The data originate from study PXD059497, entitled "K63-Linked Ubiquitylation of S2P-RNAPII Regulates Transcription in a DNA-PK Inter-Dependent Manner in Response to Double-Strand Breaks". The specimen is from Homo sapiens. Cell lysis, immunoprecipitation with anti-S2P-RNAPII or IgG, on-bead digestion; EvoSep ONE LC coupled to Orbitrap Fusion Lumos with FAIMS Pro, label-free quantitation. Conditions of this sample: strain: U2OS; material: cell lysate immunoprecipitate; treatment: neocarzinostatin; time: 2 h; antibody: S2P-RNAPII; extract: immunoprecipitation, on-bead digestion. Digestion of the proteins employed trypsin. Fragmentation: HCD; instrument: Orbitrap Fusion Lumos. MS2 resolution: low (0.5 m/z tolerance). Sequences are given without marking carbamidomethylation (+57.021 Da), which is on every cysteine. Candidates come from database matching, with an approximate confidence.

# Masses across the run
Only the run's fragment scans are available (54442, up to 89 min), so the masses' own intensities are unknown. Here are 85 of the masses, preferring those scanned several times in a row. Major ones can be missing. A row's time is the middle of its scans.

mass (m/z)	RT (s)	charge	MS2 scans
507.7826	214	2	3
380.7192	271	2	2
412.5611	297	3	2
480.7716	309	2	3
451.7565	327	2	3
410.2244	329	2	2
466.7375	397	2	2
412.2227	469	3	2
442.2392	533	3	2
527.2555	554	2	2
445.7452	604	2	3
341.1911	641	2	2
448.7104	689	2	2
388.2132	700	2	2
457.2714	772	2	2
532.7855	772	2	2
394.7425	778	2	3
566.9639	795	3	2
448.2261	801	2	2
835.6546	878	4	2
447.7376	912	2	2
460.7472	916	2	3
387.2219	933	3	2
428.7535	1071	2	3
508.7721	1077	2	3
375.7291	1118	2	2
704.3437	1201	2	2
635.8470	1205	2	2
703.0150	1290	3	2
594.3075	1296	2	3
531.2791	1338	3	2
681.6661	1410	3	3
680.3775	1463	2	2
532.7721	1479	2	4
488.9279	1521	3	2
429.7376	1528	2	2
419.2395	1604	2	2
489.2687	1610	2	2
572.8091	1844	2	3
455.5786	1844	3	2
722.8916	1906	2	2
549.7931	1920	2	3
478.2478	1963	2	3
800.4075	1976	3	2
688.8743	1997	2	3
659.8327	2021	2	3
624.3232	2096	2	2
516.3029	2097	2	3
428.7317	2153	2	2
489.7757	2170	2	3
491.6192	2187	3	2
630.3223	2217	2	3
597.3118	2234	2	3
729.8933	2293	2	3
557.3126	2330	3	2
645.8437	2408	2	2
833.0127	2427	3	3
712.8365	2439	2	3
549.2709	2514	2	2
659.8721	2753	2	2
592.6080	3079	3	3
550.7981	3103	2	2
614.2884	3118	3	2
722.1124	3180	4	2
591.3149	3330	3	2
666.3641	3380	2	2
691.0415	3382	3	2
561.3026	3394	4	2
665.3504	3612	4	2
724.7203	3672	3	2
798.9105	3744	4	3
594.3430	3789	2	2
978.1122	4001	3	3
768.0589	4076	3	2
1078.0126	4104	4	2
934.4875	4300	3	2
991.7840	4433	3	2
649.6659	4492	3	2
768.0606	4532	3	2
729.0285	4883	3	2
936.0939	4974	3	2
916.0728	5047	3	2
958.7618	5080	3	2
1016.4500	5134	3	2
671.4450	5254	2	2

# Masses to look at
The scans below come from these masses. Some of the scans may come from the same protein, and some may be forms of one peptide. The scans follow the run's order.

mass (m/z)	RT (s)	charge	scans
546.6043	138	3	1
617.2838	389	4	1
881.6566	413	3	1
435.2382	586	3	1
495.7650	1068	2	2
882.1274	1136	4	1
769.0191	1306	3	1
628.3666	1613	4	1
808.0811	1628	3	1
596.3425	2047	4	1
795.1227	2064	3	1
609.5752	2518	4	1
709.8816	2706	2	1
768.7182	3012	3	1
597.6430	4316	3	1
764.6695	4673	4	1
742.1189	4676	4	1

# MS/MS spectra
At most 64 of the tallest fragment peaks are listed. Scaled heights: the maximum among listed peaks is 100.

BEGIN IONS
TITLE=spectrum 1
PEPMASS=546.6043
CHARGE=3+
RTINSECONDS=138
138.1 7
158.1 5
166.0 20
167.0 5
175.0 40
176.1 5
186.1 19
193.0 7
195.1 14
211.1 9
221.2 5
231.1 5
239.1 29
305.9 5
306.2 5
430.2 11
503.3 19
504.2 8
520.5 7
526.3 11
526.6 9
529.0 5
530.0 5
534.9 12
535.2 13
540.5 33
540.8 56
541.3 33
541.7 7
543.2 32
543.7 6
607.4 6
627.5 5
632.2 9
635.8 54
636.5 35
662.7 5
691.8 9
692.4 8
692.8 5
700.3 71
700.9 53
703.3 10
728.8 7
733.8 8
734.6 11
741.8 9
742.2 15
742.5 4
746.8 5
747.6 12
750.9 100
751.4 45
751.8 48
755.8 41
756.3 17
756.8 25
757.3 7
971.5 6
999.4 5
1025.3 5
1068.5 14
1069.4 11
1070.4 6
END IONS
Peak assignments:
* 175.0 = y(1)+ +R
* 503.3 = y(4)+ +AQE
* 632.2 = y(5)+ +E
* 703.3 = y(6)+ +A
* 430.2 = y(7)++ +R
* 543.2 = y(9)++ +PE
* 607.4 = y(10)++ +K
* 635.8 = y(11)++ +G
* 700.3 = y(12)++ +E
* 750.9 = y(13)++ +T
* 239.1 = b(2)+ +HT
* 158.1 = y(1)-NH3+
* 971.5 = y(8)-NH3+
* 1068.5 = y(9)-NH3+
* 221.2 = b(2)-H2O+
* 535.2 = b(5)-H2O+
* 211.1 = a(2)+
* 540.8 = p-H2O+++
* 504.2 = y(4)+ 13C
* 1069.4 = y(9)-NH3+ 13C
First choice: HTEGKPERAEAQER
Assignment confidence: 0.99
Source protein: PIN2/TERF1-interacting telomerase inhibitor 1 (PINX1, Q96BK5)

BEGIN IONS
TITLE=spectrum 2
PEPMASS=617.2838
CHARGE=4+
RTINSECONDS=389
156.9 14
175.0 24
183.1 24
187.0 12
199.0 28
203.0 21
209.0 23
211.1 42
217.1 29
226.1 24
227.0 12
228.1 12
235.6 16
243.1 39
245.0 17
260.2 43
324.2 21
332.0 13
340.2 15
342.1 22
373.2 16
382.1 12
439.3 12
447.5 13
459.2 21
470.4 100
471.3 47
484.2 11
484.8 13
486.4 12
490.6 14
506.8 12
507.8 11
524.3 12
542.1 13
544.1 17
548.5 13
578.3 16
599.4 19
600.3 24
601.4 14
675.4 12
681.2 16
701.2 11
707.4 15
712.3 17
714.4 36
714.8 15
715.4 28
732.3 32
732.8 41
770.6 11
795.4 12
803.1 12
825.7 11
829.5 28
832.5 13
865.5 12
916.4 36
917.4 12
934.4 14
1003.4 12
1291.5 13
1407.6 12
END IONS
Peak assignments:
* 260.2 = y(2)+ +IK
* 373.2 = y(3)+ +L
* 470.4 = y(4)+ +P
* 235.6 = y(4)++
* 599.4 = y(5)+ +E
* 714.4 = y(6)+ +D
* 829.5 = y(7)+ +D
* 243.1 = b(2)+ +NQ
* 934.4 = b(17)++
* 226.1 = b(2)-NH3+
* 459.2 = b(8)++ or y(8)++
* 732.3 = y(13)++ or b(13)++
* 916.4 = b(8)+ or y(8)+
* 1003.4 = y(9)+ or b(9)+
First choice: NQNSSKKESESEDSSDDEPLIK
Assignment confidence: 0.99
Source protein: Protein DEK (DEK, P35659)

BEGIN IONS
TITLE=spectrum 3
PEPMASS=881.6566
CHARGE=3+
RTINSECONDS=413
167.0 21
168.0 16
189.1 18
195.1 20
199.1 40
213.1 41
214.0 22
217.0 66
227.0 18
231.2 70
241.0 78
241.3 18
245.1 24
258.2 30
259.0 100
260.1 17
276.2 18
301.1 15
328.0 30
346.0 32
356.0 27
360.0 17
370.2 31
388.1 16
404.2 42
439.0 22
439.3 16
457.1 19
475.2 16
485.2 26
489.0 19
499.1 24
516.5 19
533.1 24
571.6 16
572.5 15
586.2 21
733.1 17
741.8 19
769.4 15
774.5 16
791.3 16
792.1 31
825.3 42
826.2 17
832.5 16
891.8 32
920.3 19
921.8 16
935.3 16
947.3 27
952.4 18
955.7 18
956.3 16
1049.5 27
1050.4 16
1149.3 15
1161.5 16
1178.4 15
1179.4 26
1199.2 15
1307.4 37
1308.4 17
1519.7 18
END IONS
Peak assignments:
* 276.2 = y(2)+ +EK
* 404.2 = y(3)+ +K
* 533.1 = y(4)+ +E
* 791.3 = y(6)+ +EE
* 920.3 = y(7)+ +E
* 1049.5 = y(8)+ +E
* 1178.4 = y(9)+ +E
* 1307.4 = y(10)+ +E
* 769.4 = y(12)++ +DD
* 891.8 = y(14)++ +DE
* 955.7 = y(15)++ +E
* 1149.3 = y(18)++ +EEE
* 259.0 = b(2)+ +EE
* 346.0 = b(3)+ +S
* 475.2 = b(4)+ +E
* 241.0 = b(2)-H2O+
* 328.0 = b(3)-H2O+
* 457.1 = b(4)-H2O+
* 586.2 = b(5)-H2O+
* 231.2 = a(2)+
* 733.1 = b(6)+ or b(12)++
* 1050.4 = y(8)+ 13C
* 1308.4 = y(10)+ 13C
First choice: EESEEEEDEDDEEEEEEEKEK
Assignment confidence: 0.99
Source protein: Protein DEK (DEK, P35659)

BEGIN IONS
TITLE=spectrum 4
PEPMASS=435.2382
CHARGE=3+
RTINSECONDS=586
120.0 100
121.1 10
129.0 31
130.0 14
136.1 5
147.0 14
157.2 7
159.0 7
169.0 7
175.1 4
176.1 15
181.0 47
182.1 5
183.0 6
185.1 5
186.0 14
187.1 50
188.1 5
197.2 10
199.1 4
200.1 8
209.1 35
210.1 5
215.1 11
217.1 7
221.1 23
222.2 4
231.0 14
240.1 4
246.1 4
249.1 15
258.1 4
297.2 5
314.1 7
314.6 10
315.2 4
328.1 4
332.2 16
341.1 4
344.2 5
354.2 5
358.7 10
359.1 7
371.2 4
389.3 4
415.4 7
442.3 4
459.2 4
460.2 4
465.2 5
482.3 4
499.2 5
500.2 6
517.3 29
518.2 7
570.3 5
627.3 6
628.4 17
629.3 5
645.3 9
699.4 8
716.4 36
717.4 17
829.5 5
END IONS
Peak assignments:
* 147.0 = y(1)+ +K
* 332.2 = y(3)+ +GQ
* 460.2 = y(4)+ +K
* 517.3 = y(5)+ +G
* 645.3 = y(6)+ +Q
* 716.4 = y(7)+ +A
* 358.7 = y(7)++
* 829.5 = y(8)+ +I
* 415.4 = y(8)++
* 129.0 = y(1)-H2O+
* 258.1 = y(2)-NH3+
* 442.3 = y(4)-H2O+
* 628.4 = y(6)-NH3+
* 699.4 = y(7)-NH3+
* 209.1 = b(2)-H2O+
* 199.1 = a(2)+
* 120.0 = immonium F
* 518.2 = y(5)+ 13C
* 629.3 = y(6)-NH3+ 13C
* 717.4 = y(7)+ 13C
First choice: EPFTIAQGKGQK
Assignment confidence: 0.99
Source protein: Protein DEK (DEK, P35659)

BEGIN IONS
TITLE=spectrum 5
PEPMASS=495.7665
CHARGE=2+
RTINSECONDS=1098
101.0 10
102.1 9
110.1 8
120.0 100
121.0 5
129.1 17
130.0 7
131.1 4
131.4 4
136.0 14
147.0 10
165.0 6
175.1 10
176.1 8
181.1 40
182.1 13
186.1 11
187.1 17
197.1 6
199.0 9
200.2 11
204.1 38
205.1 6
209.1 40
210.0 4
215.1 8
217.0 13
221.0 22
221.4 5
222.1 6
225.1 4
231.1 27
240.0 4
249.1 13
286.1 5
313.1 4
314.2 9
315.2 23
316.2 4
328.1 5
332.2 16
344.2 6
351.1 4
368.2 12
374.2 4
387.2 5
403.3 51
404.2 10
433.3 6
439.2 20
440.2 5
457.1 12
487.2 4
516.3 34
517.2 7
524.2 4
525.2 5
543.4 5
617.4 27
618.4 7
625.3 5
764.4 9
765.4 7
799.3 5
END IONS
Compared with scan 4, the neutral mass is about 313.17 Da lighter. Recurring here: that scan's y(1)+. Shifted by that mass: scan 4's y(5)+ to 204.1 (y(2)+ here), y(6)+ to 332.2 (y(3)+ here), y(7)+ to 403.3 (y(4)+ here), y(8)+ to 516.3 (y(5)+ here).
Peak assignments:
* 147.0 = y(1)+ +K
* 204.1 = y(2)+ +G
* 332.2 = y(3)+ +Q
* 403.3 = y(4)+ +A
* 516.3 = y(5)+ +I
* 617.4 = y(6)+ +T
* 764.4 = y(7)+ +F
* 374.2 = b(3)+ +EPF
* 129.1 = y(1)-H2O+
* 186.1 = y(2)-H2O+
* 187.1 = y(2)-NH3+
* 314.2 = y(3)-H2O+
* 315.2 = y(3)-NH3+
* 209.1 = b(2)-H2O+
* 457.1 = b(4)-H2O+
* 199.0 = a(2)+
* 120.0 = immonium F
* 404.2 = y(4)+ 13C
* 517.2 = y(5)+ 13C
* 618.4 = y(6)+ 13C
First choice: EPFTIAQGK
Assignment confidence: 0.99
Source protein: Protein DEK (DEK, P35659)

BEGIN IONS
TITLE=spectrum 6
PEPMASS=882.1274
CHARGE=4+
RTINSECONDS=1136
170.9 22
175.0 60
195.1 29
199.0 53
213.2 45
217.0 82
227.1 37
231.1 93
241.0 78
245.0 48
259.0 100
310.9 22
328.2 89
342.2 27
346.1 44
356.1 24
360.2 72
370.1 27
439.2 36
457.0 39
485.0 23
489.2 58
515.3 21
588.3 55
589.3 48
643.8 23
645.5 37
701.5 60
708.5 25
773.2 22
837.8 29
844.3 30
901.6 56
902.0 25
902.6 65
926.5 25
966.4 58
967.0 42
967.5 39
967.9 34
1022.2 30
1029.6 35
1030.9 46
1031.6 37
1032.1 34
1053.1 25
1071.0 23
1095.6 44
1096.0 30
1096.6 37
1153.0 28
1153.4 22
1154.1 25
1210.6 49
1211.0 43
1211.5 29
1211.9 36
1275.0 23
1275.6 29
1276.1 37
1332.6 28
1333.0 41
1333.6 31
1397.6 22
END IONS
Against scan 3, the neutral mass is about 882.53 Da heavier. The peaks in common include scan 3's b(2)+ and b(3)+. Moved by the same mass, divided by the ion's charge: scan 3's y(12)++ to 1210.6 (y(20)++ here), y(14)++ to 1333.0 (y(22)++ here).
Peak assignments:
* 175.0 = y(1)+ +R
* 360.2 = y(3)+ +GK
* 489.2 = y(4)+ +E
* 588.3 = y(5)+ +V
* 701.5 = y(6)+ +I
* 901.6 = y(8)+ +SL
* 1029.6 = y(9)+ +K
* 515.3 = y(9)++
* 643.8 = y(11)++ +KE
* 708.5 = y(12)++ +E
* 773.2 = y(13)++ +E
* 837.8 = y(14)++ +E
* 902.0 = y(15)++ +E
* 966.4 = y(16)++ +E
* 1030.9 = y(17)++ +E
* 1095.6 = y(18)++ +E
* 1153.0 = y(19)++ +D
* 1210.6 = y(20)++ +D
* 1275.6 = y(21)++ +E
* 1333.0 = y(22)++ +D
* 1397.6 = y(23)++ +E
* 259.0 = b(2)+ +EE
* 346.1 = b(3)+ +S
* 342.2 = y(3)-H2O+
* 1022.2 = y(17)-H2O++
* 241.0 = b(2)-H2O+
* 844.3 = b(7)-H2O+
* 231.1 = a(2)+
First choice: EESEEEEDEDDEEEEEEEKEKSLIVEGKR
Assignment confidence: 0.99
Source protein: Protein DEK (DEK, P35659)

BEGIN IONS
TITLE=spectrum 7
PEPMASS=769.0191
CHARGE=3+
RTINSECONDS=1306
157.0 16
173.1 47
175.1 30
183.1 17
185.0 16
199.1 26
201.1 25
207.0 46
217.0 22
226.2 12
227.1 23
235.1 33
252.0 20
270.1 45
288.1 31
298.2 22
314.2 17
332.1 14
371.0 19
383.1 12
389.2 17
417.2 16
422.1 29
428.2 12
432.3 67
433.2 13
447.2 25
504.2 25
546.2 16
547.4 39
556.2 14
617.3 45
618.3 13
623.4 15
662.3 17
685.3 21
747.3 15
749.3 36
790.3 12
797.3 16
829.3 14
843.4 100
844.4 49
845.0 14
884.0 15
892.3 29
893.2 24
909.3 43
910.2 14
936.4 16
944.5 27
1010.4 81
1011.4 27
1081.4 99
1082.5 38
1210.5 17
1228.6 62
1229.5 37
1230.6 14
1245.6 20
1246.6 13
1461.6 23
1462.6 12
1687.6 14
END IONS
Peak assignments:
* 175.1 = y(1)+ +R
* 447.2 = y(4)+ +GQS
* 546.2 = y(5)+ +V
* 617.3 = y(6)+ +A
* 843.4 = y(8)+ +PE
* 422.1 = y(8)++
* 829.3 = b(7)+
* 944.5 = b(8)+ +D
* 1245.6 = b(11)+ +EGD
* 623.4 = b(11)++
* 1461.6 = b(13)+ +SE
* 1687.6 = b(15)+ +PE
* 227.1 = b(2)-H2O+
* 217.0 = a(2)+
* 332.1 = a(3)+
* 618.3 = y(6)+ 13C
* 1246.6 = b(11)+ 13C
* 1462.6 = b(13)+ 13C
First choice: FPDRLAEDEGDSEPEAVGQSR at M+1
Assignment confidence: 0.90
Source protein: Tyrosine-protein kinase BAZ1B (BAZ1B, Q9UIG0)

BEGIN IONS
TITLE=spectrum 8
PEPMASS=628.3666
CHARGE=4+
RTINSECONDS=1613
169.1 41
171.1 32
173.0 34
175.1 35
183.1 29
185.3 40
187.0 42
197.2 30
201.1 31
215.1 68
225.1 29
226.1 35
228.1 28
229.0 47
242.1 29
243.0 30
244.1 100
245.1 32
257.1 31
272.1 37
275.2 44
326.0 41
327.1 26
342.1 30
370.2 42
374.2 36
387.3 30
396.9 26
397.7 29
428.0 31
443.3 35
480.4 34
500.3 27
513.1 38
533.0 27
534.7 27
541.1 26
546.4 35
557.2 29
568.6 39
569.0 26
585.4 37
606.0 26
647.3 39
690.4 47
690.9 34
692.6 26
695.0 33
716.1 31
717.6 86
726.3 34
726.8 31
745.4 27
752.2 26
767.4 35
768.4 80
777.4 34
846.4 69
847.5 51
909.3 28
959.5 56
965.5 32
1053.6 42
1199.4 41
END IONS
Peak assignments:
* 275.2 = y(2)+ +KK
* 374.2 = y(3)+ +V
* 846.4 = y(7)+
* 959.5 = y(8)+ +L
* 752.2 = y(20)+++
* 257.1 = b(2)+ +KK
* 370.2 = b(3)+ +L
* 533.0 = b(9)++
* 568.6 = b(10)++ +A
* 690.4 = b(12)++ +ED
* 726.3 = b(13)++ +A
* 480.4 = y(8)++ or b(4)-H2O+
First choice: KKLQKPVEIAEDATLEETLVKK
Assignment confidence: 0.99
Source protein: PIN2/TERF1-interacting telomerase inhibitor 1 (PINX1, Q96BK5)

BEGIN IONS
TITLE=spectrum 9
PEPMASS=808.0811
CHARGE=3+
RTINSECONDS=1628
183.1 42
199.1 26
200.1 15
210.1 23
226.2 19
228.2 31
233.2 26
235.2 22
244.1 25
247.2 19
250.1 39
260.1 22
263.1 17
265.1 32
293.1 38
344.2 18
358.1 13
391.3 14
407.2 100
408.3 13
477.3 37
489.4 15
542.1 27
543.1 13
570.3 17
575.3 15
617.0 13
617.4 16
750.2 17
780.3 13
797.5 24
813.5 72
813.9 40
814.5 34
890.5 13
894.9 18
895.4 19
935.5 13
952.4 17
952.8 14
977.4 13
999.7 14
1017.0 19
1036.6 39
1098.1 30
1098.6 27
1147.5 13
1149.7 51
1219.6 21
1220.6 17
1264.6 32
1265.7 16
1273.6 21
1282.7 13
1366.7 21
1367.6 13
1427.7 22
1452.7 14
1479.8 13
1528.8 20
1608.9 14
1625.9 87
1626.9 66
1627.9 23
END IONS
Peak assignments:
* 260.1 = y(2)+ +IK
* 407.2 = y(3)+ +F
* 935.5 = y(7)+
* 1036.6 = y(8)+ +T
* 1149.7 = y(9)+ +L
* 575.3 = y(9)++
* 1264.6 = y(10)+ +D
* 1427.7 = y(11)+ +Y
* 1528.8 = y(12)+ +T
* 1625.9 = y(13)+ +P
* 813.5 = y(13)++
* 895.4 = y(14)++ +Y
* 952.4 = y(15)++ +N
* 1098.1 = y(17)++ +YE
* 1147.5 = y(18)++ +V
* 228.2 = b(2)+ +KV
* 391.3 = b(3)+ +Y
* 797.5 = b(6)+ +ENY
* 1273.6 = b(10)+
* 210.1 = b(2)-H2O+
* 617.4 = b(5)-NH3+
* 780.3 = b(6)-NH3+
* 977.4 = b(8)-H2O+
* 999.7 = b(16)-H2O++
* 408.3 = y(3)+ 13C
* 1265.7 = y(10)+ 13C
* 1626.9 = y(13)+ 13C
First choice: KVYENYPTYDLTERKDFIK
Assignment confidence: 0.99
Source protein: Protein DEK (DEK, P35659)

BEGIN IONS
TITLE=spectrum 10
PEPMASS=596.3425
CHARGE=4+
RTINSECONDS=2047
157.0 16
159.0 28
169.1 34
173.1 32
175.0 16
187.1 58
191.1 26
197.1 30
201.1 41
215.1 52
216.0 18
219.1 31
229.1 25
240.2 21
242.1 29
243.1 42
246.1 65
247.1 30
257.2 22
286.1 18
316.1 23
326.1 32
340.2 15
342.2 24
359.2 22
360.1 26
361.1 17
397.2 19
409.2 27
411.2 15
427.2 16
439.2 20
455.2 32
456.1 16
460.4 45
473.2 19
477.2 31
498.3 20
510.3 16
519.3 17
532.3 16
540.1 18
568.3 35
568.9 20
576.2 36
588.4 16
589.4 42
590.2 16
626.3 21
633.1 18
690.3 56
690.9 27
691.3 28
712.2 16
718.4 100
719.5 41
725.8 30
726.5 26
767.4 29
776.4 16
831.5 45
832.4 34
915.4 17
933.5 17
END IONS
Relative to scan 8, the neutral mass is about 128.10 Da lighter. Recurring here: that scan's b(2)+, b(10)++ and b(12)++. Shifted by that mass: that scan's y(3)+ to 246.1 (y(2)+ here), y(7)+ to 718.4 (y(6)+ here), y(8)+ to 831.5 (y(7)+ here).
Peak assignments:
* 246.1 = y(2)+ +VK
* 359.2 = y(3)+ +L
* 460.4 = y(4)+ +T
* 589.4 = y(5)+ +E
* 718.4 = y(6)+ +E
* 831.5 = y(7)+ +L
* 257.2 = b(2)+ +KK
* 498.3 = b(4)+ +LQ
* 568.3 = b(10)++
* 633.1 = b(11)++ +E
* 690.3 = b(12)++ +D
* 776.4 = b(14)++ +AT
* 240.2 = b(2)-NH3+
* 342.2 = y(3)-NH3+ or a(3)+
* 590.2 = y(5)+ 13C
* 719.5 = y(6)+ 13C
First choice: KKLQKPVEIAEDATLEETLVK
Assignment confidence: 0.99
Source protein: PIN2/TERF1-interacting telomerase inhibitor 1 (PINX1, Q96BK5)

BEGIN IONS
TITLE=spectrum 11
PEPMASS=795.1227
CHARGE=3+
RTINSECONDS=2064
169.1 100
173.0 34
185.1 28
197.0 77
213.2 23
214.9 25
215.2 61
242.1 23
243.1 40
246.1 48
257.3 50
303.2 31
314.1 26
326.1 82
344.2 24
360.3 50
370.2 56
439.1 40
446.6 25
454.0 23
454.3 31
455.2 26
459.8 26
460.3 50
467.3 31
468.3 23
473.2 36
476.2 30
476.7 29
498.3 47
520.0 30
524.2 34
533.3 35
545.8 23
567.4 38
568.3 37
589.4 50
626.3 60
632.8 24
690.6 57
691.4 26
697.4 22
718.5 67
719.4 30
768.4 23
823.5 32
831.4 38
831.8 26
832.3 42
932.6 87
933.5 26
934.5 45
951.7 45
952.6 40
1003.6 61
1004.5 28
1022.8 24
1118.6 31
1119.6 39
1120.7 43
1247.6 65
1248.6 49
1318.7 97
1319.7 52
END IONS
Peak assignments:
* 246.1 = y(2)+ +VK
* 460.3 = y(4)+ +TL
* 589.4 = y(5)+ +E
* 718.5 = y(6)+ +E
* 831.4 = y(7)+ +L
* 932.6 = y(8)+ +T
* 1003.6 = y(9)+ +A
* 1247.6 = y(11)+ +ED
* 1318.7 = y(12)+ +A
* 257.3 = b(2)+ +KK
* 370.2 = b(3)+ +L
* 498.3 = b(4)+ +Q
* 626.3 = b(5)+ +K
* 314.1 = b(5)++
* 951.7 = b(8)+ +PVE
* 476.2 = b(8)++
* 632.8 = b(11)++ +IAE
* 690.6 = b(12)++ +D
* 1118.6 = y(10)+ or b(20)++
* 719.4 = y(6)+ 13C
* 933.5 = y(8)+ 13C
* 1004.5 = y(9)+ 13C
* 1248.6 = y(11)+ 13C
* 1319.7 = y(12)+ 13C
First choice: KKLQKPVEIAEDATLEETLVK at M+1
Assignment confidence: 0.99
Source protein: PIN2/TERF1-interacting telomerase inhibitor 1 (PINX1, Q96BK5)

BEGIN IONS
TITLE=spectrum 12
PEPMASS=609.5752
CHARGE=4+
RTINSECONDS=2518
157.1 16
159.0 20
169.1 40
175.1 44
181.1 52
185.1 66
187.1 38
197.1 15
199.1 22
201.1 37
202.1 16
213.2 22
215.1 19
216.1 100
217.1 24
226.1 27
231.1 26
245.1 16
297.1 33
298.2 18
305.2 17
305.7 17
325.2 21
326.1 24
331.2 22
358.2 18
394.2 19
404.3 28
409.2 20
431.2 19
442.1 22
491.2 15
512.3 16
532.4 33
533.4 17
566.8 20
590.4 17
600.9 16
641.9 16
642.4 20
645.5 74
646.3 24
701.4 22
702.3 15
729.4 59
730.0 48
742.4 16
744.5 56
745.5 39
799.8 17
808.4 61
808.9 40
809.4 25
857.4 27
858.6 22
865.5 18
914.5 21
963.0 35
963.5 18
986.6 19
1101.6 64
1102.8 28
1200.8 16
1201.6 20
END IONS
Peak assignments:
* 175.1 = y(1)+ +R
* 404.3 = y(3)+ +TK
* 532.4 = y(4)+ +Q
* 645.5 = y(5)+ +L
* 744.5 = y(6)+ +V
* 986.6 = y(8)+ +EL
* 1101.6 = y(9)+ +D
* 1200.8 = y(10)+ +V
* 600.9 = y(10)++
* 701.4 = y(12)++ +AE
* 865.5 = y(15)++ +VDD
* 914.5 = y(16)++ +P
* 963.0 = y(17)++ +P
* 216.1 = b(2)+ +SQ
* 512.3 = b(5)+ +PKA
* 305.2 = b(6)++ +P
* 199.1 = b(2)-NH3+
* 157.1 = y(1)-H2O+ or b(3)++
* 646.3 = y(5)+ 13C
* 1102.8 = y(9)+ 13C
First choice: SQPKAPPVDDAEVDELVLQTKR
Assignment confidence: 0.99
Source protein: Tyrosine-protein kinase BAZ1B (BAZ1B, Q9UIG0)

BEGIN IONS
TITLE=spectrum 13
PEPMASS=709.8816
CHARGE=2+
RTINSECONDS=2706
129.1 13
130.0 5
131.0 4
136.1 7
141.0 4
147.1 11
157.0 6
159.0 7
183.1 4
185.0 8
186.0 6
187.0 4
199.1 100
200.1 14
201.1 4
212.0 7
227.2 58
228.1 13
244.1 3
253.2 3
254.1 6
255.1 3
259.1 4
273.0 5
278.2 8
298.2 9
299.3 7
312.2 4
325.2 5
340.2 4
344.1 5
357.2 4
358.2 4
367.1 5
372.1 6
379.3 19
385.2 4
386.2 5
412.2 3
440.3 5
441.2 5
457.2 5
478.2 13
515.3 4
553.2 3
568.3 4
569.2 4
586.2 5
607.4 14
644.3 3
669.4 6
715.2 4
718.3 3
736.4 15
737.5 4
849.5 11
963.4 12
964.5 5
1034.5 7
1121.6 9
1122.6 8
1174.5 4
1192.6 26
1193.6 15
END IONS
Peak assignments:
* 147.1 = y(1)+ +K
* 278.2 = y(2)+ +M
* 379.3 = y(3)+ +T
* 478.2 = y(4)+ +V
* 607.4 = y(5)+ +E
* 736.4 = y(6)+ +E
* 849.5 = y(7)+ +L
* 963.4 = y(8)+ +N
* 1034.5 = y(9)+ +A
* 1121.6 = y(10)+ +S
* 1192.6 = y(11)+ +A
* 227.2 = b(2)+ +LL
* 298.2 = b(3)+ +A
* 385.2 = b(4)+ +S
* 129.1 = y(1)-H2O+
* 718.3 = y(6)-H2O+
* 1174.5 = y(11)-H2O+
* 199.1 = a(2)+
* 737.5 = y(6)+ 13C
* 964.5 = y(8)+ 13C
* 1193.6 = y(11)+ 13C
First choice: LLASANLEEVTMK
Assignment confidence: 0.99
Source protein: Protein DEK (DEK, P35659)

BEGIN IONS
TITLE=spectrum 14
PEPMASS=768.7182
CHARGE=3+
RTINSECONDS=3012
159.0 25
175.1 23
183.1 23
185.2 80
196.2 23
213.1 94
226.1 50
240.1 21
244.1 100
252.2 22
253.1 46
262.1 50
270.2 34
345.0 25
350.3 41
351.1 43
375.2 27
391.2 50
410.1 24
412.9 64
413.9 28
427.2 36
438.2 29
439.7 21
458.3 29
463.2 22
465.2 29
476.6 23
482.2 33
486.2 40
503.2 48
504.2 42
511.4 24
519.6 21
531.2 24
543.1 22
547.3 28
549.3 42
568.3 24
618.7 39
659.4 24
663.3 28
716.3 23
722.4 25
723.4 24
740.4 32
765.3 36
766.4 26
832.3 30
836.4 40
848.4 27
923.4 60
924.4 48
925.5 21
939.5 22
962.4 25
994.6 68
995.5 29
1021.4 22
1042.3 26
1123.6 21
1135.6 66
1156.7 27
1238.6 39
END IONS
Peak assignments:
* 175.1 = y(1)+ +R
* 262.1 = y(2)+ +S
* 375.2 = y(3)+ +L
* 503.2 = y(4)+ +K
* 252.2 = y(4)++
* 1135.6 = y(10)+
* 568.3 = y(10)++
* 185.2 = b(2)+ +IA
* 836.4 = b(16)++
* 1021.4 = b(19)++ +EKL
First choice: IAEPNLDTADKEDTASEKLSR at M+1
Assignment confidence: 0.99
Source protein: EEIG family member 2 (EEIG2, Q5T8I3)

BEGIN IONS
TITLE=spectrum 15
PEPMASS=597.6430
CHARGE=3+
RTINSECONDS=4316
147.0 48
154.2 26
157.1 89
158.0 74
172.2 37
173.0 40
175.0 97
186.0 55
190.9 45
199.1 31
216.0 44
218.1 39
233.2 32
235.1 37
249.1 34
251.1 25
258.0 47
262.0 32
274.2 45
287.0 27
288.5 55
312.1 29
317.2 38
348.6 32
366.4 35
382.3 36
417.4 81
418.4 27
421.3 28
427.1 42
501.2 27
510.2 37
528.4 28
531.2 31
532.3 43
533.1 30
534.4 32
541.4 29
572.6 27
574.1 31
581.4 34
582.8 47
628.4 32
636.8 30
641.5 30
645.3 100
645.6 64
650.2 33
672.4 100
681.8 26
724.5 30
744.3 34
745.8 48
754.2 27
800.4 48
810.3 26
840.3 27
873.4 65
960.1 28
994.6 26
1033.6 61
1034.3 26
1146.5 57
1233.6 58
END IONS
Peak assignments:
* 175.0 = y(1)+ +R
* 417.4 = y(3)+ +LE
* 532.3 = y(4)+ +D
* 873.4 = y(7)+ +EVL
* 1033.6 = y(8)+ +C
* 1233.6 = y(10)+ +SI
* 681.8 = y(11)++ +K
* 186.0 = b(2)+ +NA
* 317.2 = b(3)+ +M
* 157.1 = y(1)-H2O+
* 287.0 = y(2)-NH3+
* 574.1 = y(9)++ or b(10)++
* 645.3 = y(5)+ or b(6)+
* 744.3 = y(6)+ or b(13)++
* 1146.5 = y(9)+ or b(10)+
* 418.4 = y(3)+ 13C
First choice: NAMLKSICEVLDLER
Assignment confidence: 0.99
Source protein: Protein DEK (DEK, P35659)

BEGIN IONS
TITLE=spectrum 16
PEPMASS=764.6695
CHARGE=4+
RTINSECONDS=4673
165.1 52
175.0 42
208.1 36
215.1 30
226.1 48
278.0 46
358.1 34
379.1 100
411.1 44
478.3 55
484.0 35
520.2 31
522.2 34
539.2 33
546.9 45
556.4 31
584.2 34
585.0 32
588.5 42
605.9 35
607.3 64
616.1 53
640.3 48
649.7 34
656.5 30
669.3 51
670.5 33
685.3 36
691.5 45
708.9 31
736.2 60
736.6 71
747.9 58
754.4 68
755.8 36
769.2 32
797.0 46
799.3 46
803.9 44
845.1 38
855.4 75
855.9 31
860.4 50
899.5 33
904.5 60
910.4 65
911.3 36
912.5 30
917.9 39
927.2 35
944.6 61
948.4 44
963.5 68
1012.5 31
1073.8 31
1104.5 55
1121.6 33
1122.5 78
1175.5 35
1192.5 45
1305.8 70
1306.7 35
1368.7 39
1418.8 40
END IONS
Compared with scan 13, this peptide measures about 1636.90 Da heavier. The peaks in common include scan 13's y(3)+, y(4)+, y(5)+, y(6)+, y(8)+, y(10)+ and y(11)+.
Peak assignments:
* 379.1 = y(3)+ +TMK
* 478.3 = y(4)+ +V
* 607.3 = y(5)+ +E
* 736.2 = y(6)+ +E
* 963.5 = y(8)+ +NL
* 1121.6 = y(10)+ +SA
* 1192.5 = y(11)+ +A
* 1418.8 = y(13)+ +LL
* 1073.8 = y(19)++
* 226.1 = b(2)+ +KP
* 539.2 = b(5)+ +PTD
* 910.4 = b(8)+ +EEL
* 691.5 = b(12)++
* 755.8 = b(13)++ +K
* 1104.5 = b(20)++
* 208.1 = b(2)-H2O+
* 911.3 = b(8)+ 13C
First choice: KPPTDEELKETIKKLLASANLEEVTMK
Assignment confidence: 0.99
Source protein: Protein DEK (DEK, P35659)

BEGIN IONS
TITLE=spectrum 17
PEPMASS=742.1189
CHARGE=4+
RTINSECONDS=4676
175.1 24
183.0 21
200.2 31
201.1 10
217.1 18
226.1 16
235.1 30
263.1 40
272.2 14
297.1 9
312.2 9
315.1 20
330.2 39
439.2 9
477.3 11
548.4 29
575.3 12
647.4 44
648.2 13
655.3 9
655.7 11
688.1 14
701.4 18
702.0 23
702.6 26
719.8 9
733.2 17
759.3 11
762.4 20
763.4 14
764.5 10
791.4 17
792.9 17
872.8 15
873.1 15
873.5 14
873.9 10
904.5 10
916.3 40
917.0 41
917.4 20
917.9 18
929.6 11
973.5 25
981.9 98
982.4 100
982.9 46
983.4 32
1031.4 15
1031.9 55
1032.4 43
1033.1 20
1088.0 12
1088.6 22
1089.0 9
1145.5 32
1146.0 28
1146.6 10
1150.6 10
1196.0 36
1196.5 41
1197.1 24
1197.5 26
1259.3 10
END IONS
Peak assignments:
* 175.1 = y(1)+ +R
* 548.4 = y(4)+ +LIF
* 647.4 = y(5)+ +V
* 762.4 = y(6)+ +D
* 701.4 = y(11)++
* 759.3 = y(12)++ +D
* 873.1 = y(14)++ +EV
* 916.3 = y(15)++ +S
* 982.4 = y(16)++ +M
* 655.3 = y(16)+++
* 1031.9 = y(17)++ +V
* 688.1 = y(17)+++
* 1088.0 = y(18)++ +L
* 1145.5 = y(19)++ +D
* 1196.5 = y(20)++ +T
* 200.2 = b(2)+ +AK
* 315.1 = b(3)+ +D
* 575.3 = b(5)+ +FL
* 791.4 = b(7)+ +TD
* 904.5 = b(8)+ +L
* 183.0 = b(2)-NH3+
* 297.1 = b(3)-H2O+
First choice: AKDFLTDLVMSEVDRCGEHDVLIFR
Assignment confidence: 0.99
Source protein: Ras GTPase-activating protein nGAP (RASAL2, Q9UJF2)

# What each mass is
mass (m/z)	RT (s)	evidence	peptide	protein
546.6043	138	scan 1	HTEGKPERAEAQER	PINX1
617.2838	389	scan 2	NQNSSKKESESEDSSDDEPLIK	DEK
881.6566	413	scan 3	EESEEEEDEDDEEEEEEEKEK	DEK
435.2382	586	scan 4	EPFTIAQGKGQK	DEK
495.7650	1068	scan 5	EPFTIAQGK	DEK
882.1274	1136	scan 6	EESEEEEDEDDEEEEEEEKEKSLIVEGKR	DEK
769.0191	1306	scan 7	FPDRLAEDEGDSEPEAVGQSR at M+1	BAZ1B
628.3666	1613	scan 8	KKLQKPVEIAEDATLEETLVKK	PINX1
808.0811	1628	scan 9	KVYENYPTYDLTERKDFIK	DEK
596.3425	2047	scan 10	KKLQKPVEIAEDATLEETLVK	PINX1
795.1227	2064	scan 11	KKLQKPVEIAEDATLEETLVK at M+1	PINX1
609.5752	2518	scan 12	SQPKAPPVDDAEVDELVLQTKR	BAZ1B
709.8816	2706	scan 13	LLASANLEEVTMK	DEK
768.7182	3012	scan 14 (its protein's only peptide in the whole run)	IAEPNLDTADKEDTASEKLSR at M+1	EEIG2 (rests on one peptide)
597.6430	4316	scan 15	NAMLKSICEVLDLER	DEK
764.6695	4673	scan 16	KPPTDEELKETIKKLLASANLEEVTMK	DEK
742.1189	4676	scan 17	AKDFLTDLVMSEVDRCGEHDVLIFR	RASAL2

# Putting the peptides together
- Scans 1, 8, 10 and 11: 3 peptides of PIN2/TERF1-interacting telomerase inhibitor 1 (PINX1, Q96BK5). These scans cover residues 235-248 and 300-321 of its 328 residues.
- Scans 2, 3, 4, 5, 6, 9, 13, 15 and 16: 9 peptides of Protein DEK (DEK, P35659). These scans cover residues 30-58, 76-87, 154-168, 293-314, 318-344 and 349-367 of its 375 residues.
- Scans 7 and 12: 2 peptides of Tyrosine-protein kinase BAZ1B (BAZ1B, Q9UIG0). These scans cover residues 1315-1336 and 1457-1477 of its 1483 residues.